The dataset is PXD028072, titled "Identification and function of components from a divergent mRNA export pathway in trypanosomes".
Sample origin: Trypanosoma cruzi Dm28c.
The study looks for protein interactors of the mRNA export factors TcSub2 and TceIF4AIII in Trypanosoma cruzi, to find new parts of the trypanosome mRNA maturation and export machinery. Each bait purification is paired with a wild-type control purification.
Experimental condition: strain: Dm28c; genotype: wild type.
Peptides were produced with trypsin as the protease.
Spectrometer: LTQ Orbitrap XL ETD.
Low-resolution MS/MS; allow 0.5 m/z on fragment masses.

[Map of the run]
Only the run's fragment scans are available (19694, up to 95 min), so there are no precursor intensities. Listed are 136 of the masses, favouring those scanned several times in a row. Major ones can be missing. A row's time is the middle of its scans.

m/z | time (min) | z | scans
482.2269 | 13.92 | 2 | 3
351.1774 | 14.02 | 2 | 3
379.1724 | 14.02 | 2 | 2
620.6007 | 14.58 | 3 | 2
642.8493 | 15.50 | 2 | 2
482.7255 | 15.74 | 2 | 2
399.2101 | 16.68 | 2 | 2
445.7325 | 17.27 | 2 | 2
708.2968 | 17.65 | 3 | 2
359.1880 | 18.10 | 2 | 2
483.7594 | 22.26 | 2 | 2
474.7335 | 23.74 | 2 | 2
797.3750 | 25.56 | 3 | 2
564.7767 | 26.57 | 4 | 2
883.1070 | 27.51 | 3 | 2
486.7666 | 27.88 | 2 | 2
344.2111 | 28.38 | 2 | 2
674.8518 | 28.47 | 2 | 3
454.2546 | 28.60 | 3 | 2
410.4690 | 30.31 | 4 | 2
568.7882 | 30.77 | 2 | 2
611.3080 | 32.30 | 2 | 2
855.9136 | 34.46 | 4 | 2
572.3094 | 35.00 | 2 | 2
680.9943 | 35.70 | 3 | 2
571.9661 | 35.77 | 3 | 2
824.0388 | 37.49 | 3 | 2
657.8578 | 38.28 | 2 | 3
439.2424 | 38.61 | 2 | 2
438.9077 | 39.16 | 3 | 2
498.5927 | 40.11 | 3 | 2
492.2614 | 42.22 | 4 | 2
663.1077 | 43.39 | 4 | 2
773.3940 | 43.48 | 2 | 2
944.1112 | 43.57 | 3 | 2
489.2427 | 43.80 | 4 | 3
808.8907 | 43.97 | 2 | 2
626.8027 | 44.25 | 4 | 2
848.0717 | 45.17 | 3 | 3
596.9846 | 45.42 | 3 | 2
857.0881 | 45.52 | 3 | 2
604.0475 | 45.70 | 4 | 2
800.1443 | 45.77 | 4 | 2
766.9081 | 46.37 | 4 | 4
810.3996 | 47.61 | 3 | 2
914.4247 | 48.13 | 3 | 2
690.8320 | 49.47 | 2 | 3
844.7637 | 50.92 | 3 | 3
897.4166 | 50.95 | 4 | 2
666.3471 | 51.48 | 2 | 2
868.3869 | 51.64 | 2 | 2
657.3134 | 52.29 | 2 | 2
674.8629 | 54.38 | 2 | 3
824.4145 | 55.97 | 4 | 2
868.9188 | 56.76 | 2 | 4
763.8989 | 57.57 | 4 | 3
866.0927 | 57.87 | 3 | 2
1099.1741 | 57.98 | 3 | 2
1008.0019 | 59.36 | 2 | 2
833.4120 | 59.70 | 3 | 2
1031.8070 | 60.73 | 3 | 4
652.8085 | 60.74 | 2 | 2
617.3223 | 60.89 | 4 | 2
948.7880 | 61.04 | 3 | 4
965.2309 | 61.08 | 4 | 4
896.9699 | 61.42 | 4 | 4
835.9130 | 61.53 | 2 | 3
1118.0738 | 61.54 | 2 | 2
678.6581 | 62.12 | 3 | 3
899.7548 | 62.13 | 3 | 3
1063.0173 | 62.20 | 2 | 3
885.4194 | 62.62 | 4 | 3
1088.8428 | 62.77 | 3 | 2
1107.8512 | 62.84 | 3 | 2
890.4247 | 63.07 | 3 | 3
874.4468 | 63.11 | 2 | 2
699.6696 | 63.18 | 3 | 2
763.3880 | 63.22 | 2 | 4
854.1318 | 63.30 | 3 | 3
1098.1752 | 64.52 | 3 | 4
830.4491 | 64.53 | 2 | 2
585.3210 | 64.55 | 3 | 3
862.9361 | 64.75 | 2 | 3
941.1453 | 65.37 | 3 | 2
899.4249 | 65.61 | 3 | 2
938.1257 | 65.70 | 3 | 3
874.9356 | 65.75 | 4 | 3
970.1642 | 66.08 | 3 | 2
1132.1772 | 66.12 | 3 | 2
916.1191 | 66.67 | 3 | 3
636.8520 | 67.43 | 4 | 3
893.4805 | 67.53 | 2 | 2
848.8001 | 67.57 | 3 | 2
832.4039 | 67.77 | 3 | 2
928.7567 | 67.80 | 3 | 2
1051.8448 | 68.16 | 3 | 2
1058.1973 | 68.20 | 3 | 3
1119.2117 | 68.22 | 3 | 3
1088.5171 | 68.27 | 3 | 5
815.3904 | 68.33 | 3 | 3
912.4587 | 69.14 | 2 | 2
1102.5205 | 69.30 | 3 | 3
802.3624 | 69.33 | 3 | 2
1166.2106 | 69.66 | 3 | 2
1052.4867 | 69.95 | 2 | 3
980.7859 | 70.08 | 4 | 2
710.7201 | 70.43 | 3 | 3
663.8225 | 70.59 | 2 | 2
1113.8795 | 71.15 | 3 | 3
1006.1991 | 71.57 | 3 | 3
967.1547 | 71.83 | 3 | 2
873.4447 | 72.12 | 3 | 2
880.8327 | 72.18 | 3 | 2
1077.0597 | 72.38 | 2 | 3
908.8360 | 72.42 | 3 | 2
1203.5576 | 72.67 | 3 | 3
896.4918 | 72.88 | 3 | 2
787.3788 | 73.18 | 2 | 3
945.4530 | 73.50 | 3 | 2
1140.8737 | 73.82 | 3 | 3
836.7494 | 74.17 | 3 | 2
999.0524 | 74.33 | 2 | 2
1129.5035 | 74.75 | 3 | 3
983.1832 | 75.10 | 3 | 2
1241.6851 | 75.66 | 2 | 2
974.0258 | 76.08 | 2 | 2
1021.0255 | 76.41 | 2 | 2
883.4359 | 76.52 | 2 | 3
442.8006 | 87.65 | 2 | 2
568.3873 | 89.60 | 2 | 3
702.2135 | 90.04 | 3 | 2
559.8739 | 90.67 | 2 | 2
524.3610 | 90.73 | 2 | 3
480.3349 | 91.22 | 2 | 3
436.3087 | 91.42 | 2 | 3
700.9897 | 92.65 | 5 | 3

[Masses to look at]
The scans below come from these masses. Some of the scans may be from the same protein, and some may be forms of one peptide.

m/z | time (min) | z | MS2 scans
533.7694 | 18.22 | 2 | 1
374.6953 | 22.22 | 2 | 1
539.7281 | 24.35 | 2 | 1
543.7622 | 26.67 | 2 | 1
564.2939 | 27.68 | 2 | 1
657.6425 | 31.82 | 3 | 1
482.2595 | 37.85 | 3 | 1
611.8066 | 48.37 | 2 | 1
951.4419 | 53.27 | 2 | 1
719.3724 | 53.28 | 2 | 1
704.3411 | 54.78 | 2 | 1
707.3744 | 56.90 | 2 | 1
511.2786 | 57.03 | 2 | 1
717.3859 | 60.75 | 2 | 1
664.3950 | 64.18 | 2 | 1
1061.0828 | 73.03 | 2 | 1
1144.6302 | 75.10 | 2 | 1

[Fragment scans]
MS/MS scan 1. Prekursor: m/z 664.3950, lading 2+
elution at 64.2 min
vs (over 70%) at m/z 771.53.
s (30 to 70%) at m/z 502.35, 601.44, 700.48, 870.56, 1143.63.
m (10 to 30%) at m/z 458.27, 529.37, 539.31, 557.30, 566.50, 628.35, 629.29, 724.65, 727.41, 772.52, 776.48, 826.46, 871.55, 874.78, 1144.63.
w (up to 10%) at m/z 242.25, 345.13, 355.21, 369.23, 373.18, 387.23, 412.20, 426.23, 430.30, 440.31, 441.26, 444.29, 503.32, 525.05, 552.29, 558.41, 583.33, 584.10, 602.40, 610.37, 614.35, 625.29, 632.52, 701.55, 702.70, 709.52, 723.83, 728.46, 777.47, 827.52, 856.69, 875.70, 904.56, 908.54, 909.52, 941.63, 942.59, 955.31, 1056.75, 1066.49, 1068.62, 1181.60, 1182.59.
Peak identities:
373.18  y3 +ILK
502.35  y4 +E
601.44  y5 +V
700.48  y6 +V
771.53  y7 +A
870.56  y8 +V
941.63  y9 +A
1056.75  y10 +D
1143.63  y11 +S
387.23  b4
458.27  b5 +A
557.30  b6 +V
628.35  b7 +A
727.41  b8 +V
826.46  b9 +V
1068.62  b11 +EI
1181.60  b12 +L
242.25  y2-H2O
355.21  y3-H2O
583.33  y5-H2O
369.23  b4-H2O
440.31  b5-H2O
539.31  b6-H2O
610.37  b7-H2O
709.52  b8-H2O
430.30  a5
503.32  y4 13C
558.41  b6 13C
602.40  y5 13C
629.29  b7 13C
701.55  y6 13C
728.46  b8 13C
772.52  y7 13C
827.52  b9 13C
871.55  y8 13C
942.59  y9 13C
1144.63  y11 13C
1182.59  b12 13C
First choice: AISDAVAVVEILK
Certainty: 99%
Protein: DNA/RNA-binding protein Alba-like domain-containing protein (C4B63_51g842c, A0A2V2V7N5)

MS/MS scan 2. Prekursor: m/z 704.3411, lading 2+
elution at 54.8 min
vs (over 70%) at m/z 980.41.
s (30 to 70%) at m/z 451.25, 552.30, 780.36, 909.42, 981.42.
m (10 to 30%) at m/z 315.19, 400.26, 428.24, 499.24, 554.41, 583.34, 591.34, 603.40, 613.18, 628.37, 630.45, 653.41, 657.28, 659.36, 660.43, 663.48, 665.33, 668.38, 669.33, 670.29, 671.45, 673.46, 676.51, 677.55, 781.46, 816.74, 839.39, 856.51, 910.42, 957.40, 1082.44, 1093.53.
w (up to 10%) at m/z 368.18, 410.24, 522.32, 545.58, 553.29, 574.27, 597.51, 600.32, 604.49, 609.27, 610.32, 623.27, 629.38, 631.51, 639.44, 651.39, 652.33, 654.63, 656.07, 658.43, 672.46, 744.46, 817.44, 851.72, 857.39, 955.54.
Peak identities:
451.25  y3 +FER
552.30  y4 +T
665.33  y5 +I
780.36  y6 +D
909.42  y7 +E
980.41  y8 +A
1093.53  y9 +I
315.19  b4
428.24  b5 +I
499.24  b6 +A
628.37  b7 +E
957.40  b10 +DIT
410.24  b5-H2O
610.32  b7-H2O
400.26  a5
553.29  y4 13C
629.38  b7 13C
781.46  y6 13C
910.42  y7 13C
981.42  y8 13C
First choice: GAADIAEDITFER
Certainty: 99%
Protein: AB hydrolase-1 domain-containing protein (TCDM_02453, V5BLS2)

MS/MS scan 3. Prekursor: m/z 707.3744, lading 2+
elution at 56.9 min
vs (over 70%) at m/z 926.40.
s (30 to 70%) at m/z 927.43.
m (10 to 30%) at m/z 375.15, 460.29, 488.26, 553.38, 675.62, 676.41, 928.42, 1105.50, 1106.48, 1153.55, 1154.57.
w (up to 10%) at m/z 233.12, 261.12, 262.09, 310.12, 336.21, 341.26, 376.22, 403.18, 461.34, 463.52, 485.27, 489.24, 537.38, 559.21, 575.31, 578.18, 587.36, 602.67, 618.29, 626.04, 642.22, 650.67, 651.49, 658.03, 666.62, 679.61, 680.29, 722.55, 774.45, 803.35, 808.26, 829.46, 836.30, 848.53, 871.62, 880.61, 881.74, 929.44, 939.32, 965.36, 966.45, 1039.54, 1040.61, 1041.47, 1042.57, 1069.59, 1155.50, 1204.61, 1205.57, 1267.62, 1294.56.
Peak identities:
310.12  y2 +YK
537.38  y4 +QV
829.46  y6 +EY
926.40  y7 +P
1039.54  y8 +L
1153.55  y9 +N
261.12  b2 +IF
375.15  b3 +N
488.26  b4 +L
1267.62  b10
233.12  a2
460.29  a4
376.22  b3 13C
489.24  b4 13C
927.43  y7 13C
1154.57  y9 13C
First choice: IFNLPEYQVYK
Certainty: 99%
Protein: Putative retrotransposon hot spot protein (RHS) (C4B63_93g43, A0A2V2UTR0)

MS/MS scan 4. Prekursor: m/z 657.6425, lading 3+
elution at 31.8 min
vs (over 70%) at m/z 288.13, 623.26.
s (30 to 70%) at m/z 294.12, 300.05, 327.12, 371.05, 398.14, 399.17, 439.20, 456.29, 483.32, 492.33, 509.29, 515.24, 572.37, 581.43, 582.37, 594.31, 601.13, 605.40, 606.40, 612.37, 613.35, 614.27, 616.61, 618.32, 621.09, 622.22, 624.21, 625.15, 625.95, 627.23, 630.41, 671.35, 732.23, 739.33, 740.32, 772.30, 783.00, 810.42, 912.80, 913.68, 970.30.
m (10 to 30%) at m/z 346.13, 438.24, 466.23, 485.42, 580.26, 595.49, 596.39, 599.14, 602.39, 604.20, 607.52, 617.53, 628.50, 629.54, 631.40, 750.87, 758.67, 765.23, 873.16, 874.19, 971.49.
Peak identities:
438.24  y3 +YQK
509.29  y4 +A
739.33  y6 +TE
810.42  y7 +A
970.30  y8 +C[Carbamidomethyl]
671.35  b6
772.30  b7 +T
581.43  b10++ +TQC[Carbamidomethyl]
912.80  b16++
572.37  b5 or b10-H2O++
971.49  y8 13C
First choice: KVNDDVTTQC[Carbamidomethyl]ATEAYQK
Certainty: 99%
Protein: Uncharacterized protein (TCDM_00892, V5DSP6)

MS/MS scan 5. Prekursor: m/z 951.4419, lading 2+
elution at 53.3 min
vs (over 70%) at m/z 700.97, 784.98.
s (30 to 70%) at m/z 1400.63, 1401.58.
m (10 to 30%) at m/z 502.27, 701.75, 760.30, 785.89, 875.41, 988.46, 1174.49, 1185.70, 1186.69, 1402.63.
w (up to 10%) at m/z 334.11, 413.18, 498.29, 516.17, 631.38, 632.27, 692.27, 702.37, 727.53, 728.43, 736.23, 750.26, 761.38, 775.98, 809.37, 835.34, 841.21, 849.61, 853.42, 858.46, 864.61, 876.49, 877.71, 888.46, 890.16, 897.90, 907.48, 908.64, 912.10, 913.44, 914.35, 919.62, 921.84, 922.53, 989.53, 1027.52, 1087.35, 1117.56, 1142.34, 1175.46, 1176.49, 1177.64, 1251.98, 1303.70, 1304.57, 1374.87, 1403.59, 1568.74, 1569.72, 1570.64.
Peak identities:
516.17  y4
631.38  y5 +D
760.30  y6 +E
875.41  y7 +D
988.46  y8 +L
1117.56  y9 +E
1174.49  y10 +G
1303.70  y11 +E
1400.63  y12 +P
700.97  y12++
1568.74  y14 +PA
784.98  y14++
334.11  b3 +FGE
502.27  b5 +PA
728.43  b7 +PE
914.35  b9 +GE
1027.52  b10 +L
1142.34  b11 +D
498.29  y4-H2O
775.98  y14-H2O++
413.18  b4-H2O
632.27  y5 13C
761.38  y6 13C
876.49  y7 13C
989.53  y8 13C
1175.46  y10 13C
1304.57  y11 13C
1401.58  y12 13C
1569.72  y14 13C
First choice: FGEPAPEGELDEDEVLR
Certainty: 99%
Protein: Uncharacterized protein (C4B63_10g416, A0A2V2VSC4)

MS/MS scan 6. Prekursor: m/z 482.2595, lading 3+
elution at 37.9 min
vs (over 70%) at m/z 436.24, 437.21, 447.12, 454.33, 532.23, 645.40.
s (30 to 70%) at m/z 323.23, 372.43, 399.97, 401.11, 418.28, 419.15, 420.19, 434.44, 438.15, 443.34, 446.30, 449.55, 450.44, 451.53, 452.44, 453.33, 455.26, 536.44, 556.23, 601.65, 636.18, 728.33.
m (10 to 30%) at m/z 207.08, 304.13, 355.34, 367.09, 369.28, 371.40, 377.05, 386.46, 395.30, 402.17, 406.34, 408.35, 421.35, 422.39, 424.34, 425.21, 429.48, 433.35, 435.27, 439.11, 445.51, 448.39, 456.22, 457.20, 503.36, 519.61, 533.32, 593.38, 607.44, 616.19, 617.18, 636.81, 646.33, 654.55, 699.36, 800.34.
Peak identities:
304.13  y2 +ER
419.15  y3 +D
532.23  y4 +L
645.40  y5 +L
616.19  y10++
800.34  b7
457.20  b8++ +L
636.18  b11++ +LDE
448.39  b8-H2O++
533.32  y4 13C
646.33  y5 13C
First choice: LTKQDDVLLDER
Certainty: 99%
Protein: Uncharacterized protein (TCDM_14016, V5BD78)

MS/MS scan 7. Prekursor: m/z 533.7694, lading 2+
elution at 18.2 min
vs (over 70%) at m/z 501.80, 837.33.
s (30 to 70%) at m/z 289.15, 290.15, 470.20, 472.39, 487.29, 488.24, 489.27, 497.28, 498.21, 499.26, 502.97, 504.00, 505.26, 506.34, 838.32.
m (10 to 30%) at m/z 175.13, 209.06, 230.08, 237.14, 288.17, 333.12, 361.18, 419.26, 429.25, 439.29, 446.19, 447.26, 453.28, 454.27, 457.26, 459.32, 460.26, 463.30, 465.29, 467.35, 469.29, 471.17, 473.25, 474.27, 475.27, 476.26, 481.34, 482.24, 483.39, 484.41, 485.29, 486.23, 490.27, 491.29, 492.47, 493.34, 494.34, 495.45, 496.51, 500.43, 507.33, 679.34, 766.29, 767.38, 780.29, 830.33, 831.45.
Peak identities:
175.13  y1 +R
679.34  y6
780.29  y7 +T
837.33  y8 +G
419.26  y8++
483.39  y9++ +K
230.08  b2 +TK
489.27  b5 +GTT
490.27  b5 13C
838.32  y8 13C
First choice: TKGTTSMGQR
Certainty: 99%
Protein: Ribosomal protein L37 (C3747_1g1722c, A0A2V2W2B9)

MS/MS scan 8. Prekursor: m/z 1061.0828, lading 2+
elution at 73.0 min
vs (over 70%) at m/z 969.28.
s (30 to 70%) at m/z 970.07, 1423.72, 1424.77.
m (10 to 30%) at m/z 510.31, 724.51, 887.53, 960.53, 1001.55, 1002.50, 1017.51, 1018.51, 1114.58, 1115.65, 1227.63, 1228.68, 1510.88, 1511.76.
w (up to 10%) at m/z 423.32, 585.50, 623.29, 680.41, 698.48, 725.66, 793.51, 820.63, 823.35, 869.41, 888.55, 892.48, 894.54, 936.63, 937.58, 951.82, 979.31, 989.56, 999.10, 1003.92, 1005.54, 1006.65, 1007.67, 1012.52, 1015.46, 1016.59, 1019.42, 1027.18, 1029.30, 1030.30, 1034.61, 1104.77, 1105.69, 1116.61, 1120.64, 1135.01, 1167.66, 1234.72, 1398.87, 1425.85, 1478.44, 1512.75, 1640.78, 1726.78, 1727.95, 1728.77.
Peak identities:
423.32  y3 +TFR
510.31  y4 +S
623.29  y5 +L
724.51  y6 +T
887.53  y7 +Y
1001.55  y8 +N
1114.58  y9 +L
1227.63  y10 +L
1423.72  y12 +PV
1510.88  y13 +S
820.63  y14++ +E
1726.78  y15 +S
969.28  y17++ +PI
698.48  b7
894.54  b9 +PV
1007.67  b10 +L
1120.64  b11 +L
1234.72  b12 +N
869.41  y7-H2O
680.41  b7-H2O
989.56  b10-H2O
725.66  y6 13C
888.55  y7 13C
1002.50  y8 13C
1228.68  y10 13C
1424.77  y12 13C
First choice: ALPISESPVLLNYTLSTFR
Certainty: 99%
Protein: AB hydrolase-1 domain-containing protein (TCDM_02453, V5BLS2)

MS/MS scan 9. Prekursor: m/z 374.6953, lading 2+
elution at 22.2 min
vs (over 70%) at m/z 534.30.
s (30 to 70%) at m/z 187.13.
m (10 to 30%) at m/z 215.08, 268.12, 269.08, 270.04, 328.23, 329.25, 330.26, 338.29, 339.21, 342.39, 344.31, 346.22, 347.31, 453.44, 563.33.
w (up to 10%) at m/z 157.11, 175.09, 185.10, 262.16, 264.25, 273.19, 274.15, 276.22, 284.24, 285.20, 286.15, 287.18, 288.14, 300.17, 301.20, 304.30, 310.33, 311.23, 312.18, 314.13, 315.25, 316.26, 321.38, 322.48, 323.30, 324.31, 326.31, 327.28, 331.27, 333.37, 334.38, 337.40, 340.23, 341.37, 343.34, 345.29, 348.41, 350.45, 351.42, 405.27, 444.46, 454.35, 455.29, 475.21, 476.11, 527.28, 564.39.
Peak identities:
276.22  y2 +EK
405.27  y3 +E
563.33  y5 +TG
287.18  b3 +KGT
344.31  b4 +G
269.08  b3-H2O
270.04  b3-NH3
326.31  b4-H2O
455.29  b5-H2O
564.39  y5 13C
First choice: KGTGEEK
Certainty: 95%
Protein: Uncharacterized protein (TCDM_07479, V5B9T4)

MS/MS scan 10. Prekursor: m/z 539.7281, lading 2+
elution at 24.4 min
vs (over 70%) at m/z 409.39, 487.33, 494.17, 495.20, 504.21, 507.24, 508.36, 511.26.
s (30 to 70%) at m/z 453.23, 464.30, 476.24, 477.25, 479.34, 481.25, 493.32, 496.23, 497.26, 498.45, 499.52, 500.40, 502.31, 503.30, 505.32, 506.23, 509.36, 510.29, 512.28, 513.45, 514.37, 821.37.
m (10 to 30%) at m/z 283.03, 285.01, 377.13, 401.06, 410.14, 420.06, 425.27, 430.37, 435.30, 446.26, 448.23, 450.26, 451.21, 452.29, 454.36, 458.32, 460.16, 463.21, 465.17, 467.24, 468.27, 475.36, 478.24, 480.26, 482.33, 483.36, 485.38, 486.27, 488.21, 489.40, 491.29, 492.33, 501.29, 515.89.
Peak identities: -
First choice: not identified

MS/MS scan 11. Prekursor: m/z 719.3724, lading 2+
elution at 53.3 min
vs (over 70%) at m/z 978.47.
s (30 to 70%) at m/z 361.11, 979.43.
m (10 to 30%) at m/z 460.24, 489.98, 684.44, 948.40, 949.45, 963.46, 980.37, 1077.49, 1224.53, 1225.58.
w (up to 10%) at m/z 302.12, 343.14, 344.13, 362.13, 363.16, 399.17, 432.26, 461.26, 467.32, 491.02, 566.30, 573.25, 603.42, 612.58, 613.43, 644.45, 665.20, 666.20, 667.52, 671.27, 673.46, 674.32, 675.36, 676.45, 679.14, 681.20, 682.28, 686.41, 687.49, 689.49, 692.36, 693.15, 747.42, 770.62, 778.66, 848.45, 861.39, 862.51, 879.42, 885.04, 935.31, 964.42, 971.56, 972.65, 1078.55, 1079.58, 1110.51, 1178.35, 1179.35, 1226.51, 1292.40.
Peak identities:
467.32  y3 +YER
566.30  y4 +V
665.20  y5 +V
978.47  y8 +PDT
489.98  y8++
1077.49  y9 +V
1224.53  y10 +F
361.11  b3 +NVF
460.24  b4 +V
971.56  b9
343.14  b3-H2O
432.26  a4
362.13  b3 13C
461.26  b4 13C
979.43  y8 13C
1078.55  y9 13C
1225.58  y10 13C
First choice: NVFVPDTVVYER
Certainty: 99%
Protein: Uncharacterized protein (C4B63_10g416, A0A2V2VSC4)

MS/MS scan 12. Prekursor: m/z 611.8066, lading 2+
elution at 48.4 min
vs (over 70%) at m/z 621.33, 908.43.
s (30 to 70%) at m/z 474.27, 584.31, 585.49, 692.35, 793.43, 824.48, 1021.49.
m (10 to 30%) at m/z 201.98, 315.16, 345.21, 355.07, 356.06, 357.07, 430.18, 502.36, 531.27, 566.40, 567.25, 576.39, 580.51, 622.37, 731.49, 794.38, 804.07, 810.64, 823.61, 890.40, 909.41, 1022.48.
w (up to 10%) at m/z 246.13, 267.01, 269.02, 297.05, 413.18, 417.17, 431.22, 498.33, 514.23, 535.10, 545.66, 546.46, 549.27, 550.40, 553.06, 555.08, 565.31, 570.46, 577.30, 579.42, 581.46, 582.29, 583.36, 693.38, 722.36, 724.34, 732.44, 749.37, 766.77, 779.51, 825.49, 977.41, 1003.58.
Peak identities:
246.13  y2 +AR
345.21  y3 +V
474.27  y4 +E
621.33  y5 +F
692.35  y6 +A
793.43  y7 +T
908.43  y8 +D
1021.49  y9 +L
555.08  y10++ +S
201.98  b2 +NS
315.16  b3 +L
430.18  b4 +D
531.27  b5 +T
749.37  b7 +AF
977.41  b9 +EV
890.40  y8-H2O
297.05  b3-H2O
413.18  b4-NH3
514.23  b5-NH3
584.31  b6-H2O
622.37  y5 13C
693.38  y6 13C
794.38  y7 13C
909.41  y8 13C
1022.48  y9 13C
First choice: NSLDTAFEVAR
Certainty: 99%
Protein: Putative retrotransposon hot spot (RHS) protein (C4B63_61g152, A0A2V2UYR8)

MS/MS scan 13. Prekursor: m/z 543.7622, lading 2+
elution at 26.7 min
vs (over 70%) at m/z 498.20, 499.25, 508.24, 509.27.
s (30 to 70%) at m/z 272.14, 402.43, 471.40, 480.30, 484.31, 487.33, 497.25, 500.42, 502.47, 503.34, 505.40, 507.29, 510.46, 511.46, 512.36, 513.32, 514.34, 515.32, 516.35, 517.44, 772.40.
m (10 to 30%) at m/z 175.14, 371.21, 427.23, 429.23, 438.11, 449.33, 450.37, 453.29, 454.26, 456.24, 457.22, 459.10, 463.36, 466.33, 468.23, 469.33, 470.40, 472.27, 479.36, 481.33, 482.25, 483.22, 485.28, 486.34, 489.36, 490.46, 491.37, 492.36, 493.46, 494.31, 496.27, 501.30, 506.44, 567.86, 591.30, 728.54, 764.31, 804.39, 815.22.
Peak identities:
175.14  y1 +R
272.14  y2 +P
371.21  y3 +V
772.40  y8
515.32  y11++ +AGE
429.23  b6
815.22  b10
454.26  y4-H2O
First choice: GAGEGGDATVPR
Certainty: 90%
Protein: Uncharacterized protein (C4B63_10g416, A0A2V2VSC4)

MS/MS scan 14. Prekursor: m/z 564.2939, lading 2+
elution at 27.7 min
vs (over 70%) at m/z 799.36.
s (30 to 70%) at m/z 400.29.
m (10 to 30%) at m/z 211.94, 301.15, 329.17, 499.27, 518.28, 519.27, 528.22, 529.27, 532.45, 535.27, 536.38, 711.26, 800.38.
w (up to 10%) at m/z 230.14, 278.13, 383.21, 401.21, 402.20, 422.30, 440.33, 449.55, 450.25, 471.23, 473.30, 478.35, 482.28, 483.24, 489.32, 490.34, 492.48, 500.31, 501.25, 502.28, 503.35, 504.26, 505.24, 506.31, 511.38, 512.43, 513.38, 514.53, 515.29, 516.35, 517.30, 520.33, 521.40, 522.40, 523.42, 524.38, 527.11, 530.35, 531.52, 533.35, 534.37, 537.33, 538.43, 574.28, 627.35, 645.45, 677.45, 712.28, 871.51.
Peak identities:
517.30  y4
574.28  y5 +G
799.36  y7 +PQ
400.29  y7++
230.14  b3 +ASA
329.17  b4 +V
499.27  y4-H2O
211.94  b3-H2O
536.38  b6-H2O
301.15  a4
800.38  y7 13C
First choice: ASAVPQGDVQR
Certainty: 99%
Protein: Putative retrotransposon hot spot (RHS) protein (C4B63_61g152, A0A2V2UYR8)

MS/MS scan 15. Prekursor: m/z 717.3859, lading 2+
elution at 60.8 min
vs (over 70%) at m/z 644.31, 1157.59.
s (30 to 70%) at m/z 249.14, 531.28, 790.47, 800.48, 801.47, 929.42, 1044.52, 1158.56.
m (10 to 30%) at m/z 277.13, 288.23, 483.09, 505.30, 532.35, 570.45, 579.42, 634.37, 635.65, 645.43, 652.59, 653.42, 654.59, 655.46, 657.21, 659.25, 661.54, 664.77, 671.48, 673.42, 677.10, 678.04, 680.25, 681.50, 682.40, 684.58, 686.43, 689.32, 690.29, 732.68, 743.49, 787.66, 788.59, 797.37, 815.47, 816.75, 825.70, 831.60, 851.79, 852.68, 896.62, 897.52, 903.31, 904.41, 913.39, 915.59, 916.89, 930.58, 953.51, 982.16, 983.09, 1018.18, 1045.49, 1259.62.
Peak identities:
288.23  y2 +IR
531.28  y4 +NE
644.31  y5 +L
743.49  y6 +V
800.48  y7 +G
929.42  y8 +E
1044.52  y9 +D
1157.59  y10 +L
579.42  y10++
277.13  b2 +YI
505.30  b4 +LD
634.37  b5 +E
790.47  b7 +GV
1259.62  b11
249.14  a2
532.35  y4 13C
645.43  y5 13C
801.47  y7 13C
930.58  y8 13C
1045.49  y9 13C
1158.56  y10 13C
First choice: YILDEGVLNEIR
Certainty: 99%
Protein: Putative retrotransposon hot spot (RHS) protein (C4B63_61g152, A0A2V2UYR8)

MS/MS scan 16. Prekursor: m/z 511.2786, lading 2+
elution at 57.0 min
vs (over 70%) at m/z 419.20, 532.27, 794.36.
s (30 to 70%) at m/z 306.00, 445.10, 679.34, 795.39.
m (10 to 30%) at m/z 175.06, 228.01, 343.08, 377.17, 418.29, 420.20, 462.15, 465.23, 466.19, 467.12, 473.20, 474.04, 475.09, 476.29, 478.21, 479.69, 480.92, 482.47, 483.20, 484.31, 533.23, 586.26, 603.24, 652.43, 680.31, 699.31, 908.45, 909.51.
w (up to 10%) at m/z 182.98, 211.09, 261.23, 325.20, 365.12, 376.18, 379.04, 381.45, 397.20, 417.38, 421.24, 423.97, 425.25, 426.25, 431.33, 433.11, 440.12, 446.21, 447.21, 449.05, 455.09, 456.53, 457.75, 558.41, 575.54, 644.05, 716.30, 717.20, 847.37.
Peak identities:
175.06  y1 +R
306.00  y2 +M
419.20  y3 +L
532.27  y4 +L
679.34  y5 +F
794.36  y6 +D
908.45  y7 +N
228.01  b2 +LN
343.08  b3 +D
603.24  b5 +FL
716.30  b6 +L
847.37  b7 +M
211.09  b2-NH3
325.20  b3-H2O
473.20  b4-NH3
586.26  b5-NH3
699.31  b6-NH3
420.20  y3 13C
474.04  b4-NH3 13C
533.23  y4 13C
680.31  y5 13C
795.39  y6 13C
909.51  y7 13C
First choice: LNDFLLMR
Certainty: 99%
Protein: Putative retrotransposon hot spot (RHS) protein (C4B63_61g152, A0A2V2UYR8)

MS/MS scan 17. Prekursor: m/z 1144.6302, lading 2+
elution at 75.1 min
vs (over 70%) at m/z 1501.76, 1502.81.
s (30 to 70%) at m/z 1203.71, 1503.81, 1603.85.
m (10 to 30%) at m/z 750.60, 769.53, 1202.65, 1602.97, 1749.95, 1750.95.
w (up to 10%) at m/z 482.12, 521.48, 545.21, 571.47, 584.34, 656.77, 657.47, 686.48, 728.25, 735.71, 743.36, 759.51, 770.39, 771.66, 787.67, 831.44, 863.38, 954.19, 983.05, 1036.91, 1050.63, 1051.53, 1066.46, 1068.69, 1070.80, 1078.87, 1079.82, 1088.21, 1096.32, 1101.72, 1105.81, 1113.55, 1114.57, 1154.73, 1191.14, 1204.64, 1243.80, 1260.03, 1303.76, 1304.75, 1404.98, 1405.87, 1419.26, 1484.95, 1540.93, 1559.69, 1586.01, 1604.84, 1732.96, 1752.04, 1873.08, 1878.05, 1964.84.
Peak identities:
750.60  y6
863.38  y7 +L
1105.81  y9 +LE
1202.65  y10 +P
1303.76  y11 +T
1404.98  y12 +T
1501.76  y13 +P
1602.97  y14 +T
1749.95  y15 +F
1878.05  y16 +Q
983.05  y17++ +S
1088.21  y19++ +PL
686.48  b6
1484.95  y13-NH3
1586.01  y14-NH3
1732.96  y15-NH3
521.48  b5-H2O
769.53  b7-H2O
1068.69  b10-H2O
759.51  a7
1304.75  y11 13C
1502.81  y13 13C
1750.95  y15 13C
First choice: LPLSQFTPTTPLELYAVELR
Certainty: 99%
Protein: AB hydrolase-1 domain-containing protein (TCDM_02453, V5BLS2)

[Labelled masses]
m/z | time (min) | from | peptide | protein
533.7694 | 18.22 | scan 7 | TKGTTSMGQR | Ribosomal protein L37 (A0A2V2W2B9)
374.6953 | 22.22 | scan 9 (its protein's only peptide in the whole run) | KGTGEEK | Uncharacterized protein (V5B9T4) (rests on one peptide)
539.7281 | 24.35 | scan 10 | unknown | -
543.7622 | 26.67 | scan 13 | GAGEGGDATVPR | Uncharacterized protein (A0A2V2VSC4)
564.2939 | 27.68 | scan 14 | ASAVPQGDVQR | Putative retrotransposon hot spot (RHS) protein (A0A2V2UYR8)
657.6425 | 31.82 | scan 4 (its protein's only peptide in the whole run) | KVNDDVTTQC[Carbamidomethyl]ATEAYQK | Uncharacterized protein (V5DSP6) (rests on one peptide)
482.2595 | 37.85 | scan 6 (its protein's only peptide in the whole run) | LTKQDDVLLDER | Uncharacterized protein (V5BD78) (rests on one peptide)
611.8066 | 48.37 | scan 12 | NSLDTAFEVAR | Putative retrotransposon hot spot (RHS) protein (A0A2V2UYR8)
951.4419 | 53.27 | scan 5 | FGEPAPEGELDEDEVLR | Uncharacterized protein (A0A2V2VSC4)
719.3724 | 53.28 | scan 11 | NVFVPDTVVYER | Uncharacterized protein (A0A2V2VSC4)
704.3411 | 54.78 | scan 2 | GAADIAEDITFER | AB hydrolase-1 domain-containing protein (V5BLS2)
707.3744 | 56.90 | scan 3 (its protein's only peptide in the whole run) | IFNLPEYQVYK | Putative retrotransposon hot spot protein (RHS) (A0A2V2UTR0) (rests on one peptide)
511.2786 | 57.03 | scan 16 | LNDFLLMR | Putative retrotransposon hot spot (RHS) protein (A0A2V2UYR8)
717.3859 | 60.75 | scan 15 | YILDEGVLNEIR | Putative retrotransposon hot spot (RHS) protein (A0A2V2UYR8)
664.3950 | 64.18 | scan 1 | AISDAVAVVEILK | DNA/RNA-binding protein Alba-like domain-containing protein (A0A2V2V7N5)
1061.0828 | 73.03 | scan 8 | ALPISESPVLLNYTLSTFR | AB hydrolase-1 domain-containing protein (V5BLS2)
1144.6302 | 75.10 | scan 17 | LPLSQFTPTTPLELYAVELR | AB hydrolase-1 domain-containing protein (V5BLS2)

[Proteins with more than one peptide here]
- Scans 2, 8 and 17: 3 peptides of AB hydrolase-1 domain-containing protein (TCDM_02453, V5BLS2). These scans cover residues 16-34, 69-88 and 234-246 of its 318 residues.
- Scans 5, 11 and 13: 3 peptides of Uncharacterized protein (C4B63_10g416, A0A2V2VSC4). These scans cover residues 44-55, 275-291 and 339-350 of its 535 residues.
- Scans 12, 14, 15 and 16: 4 peptides of Putative retrotransposon hot spot (RHS) protein (C4B63_61g152, A0A2V2UYR8). These scans cover residues 17-27, 236-243, 268-279 and 477-487 of its 1087 residues.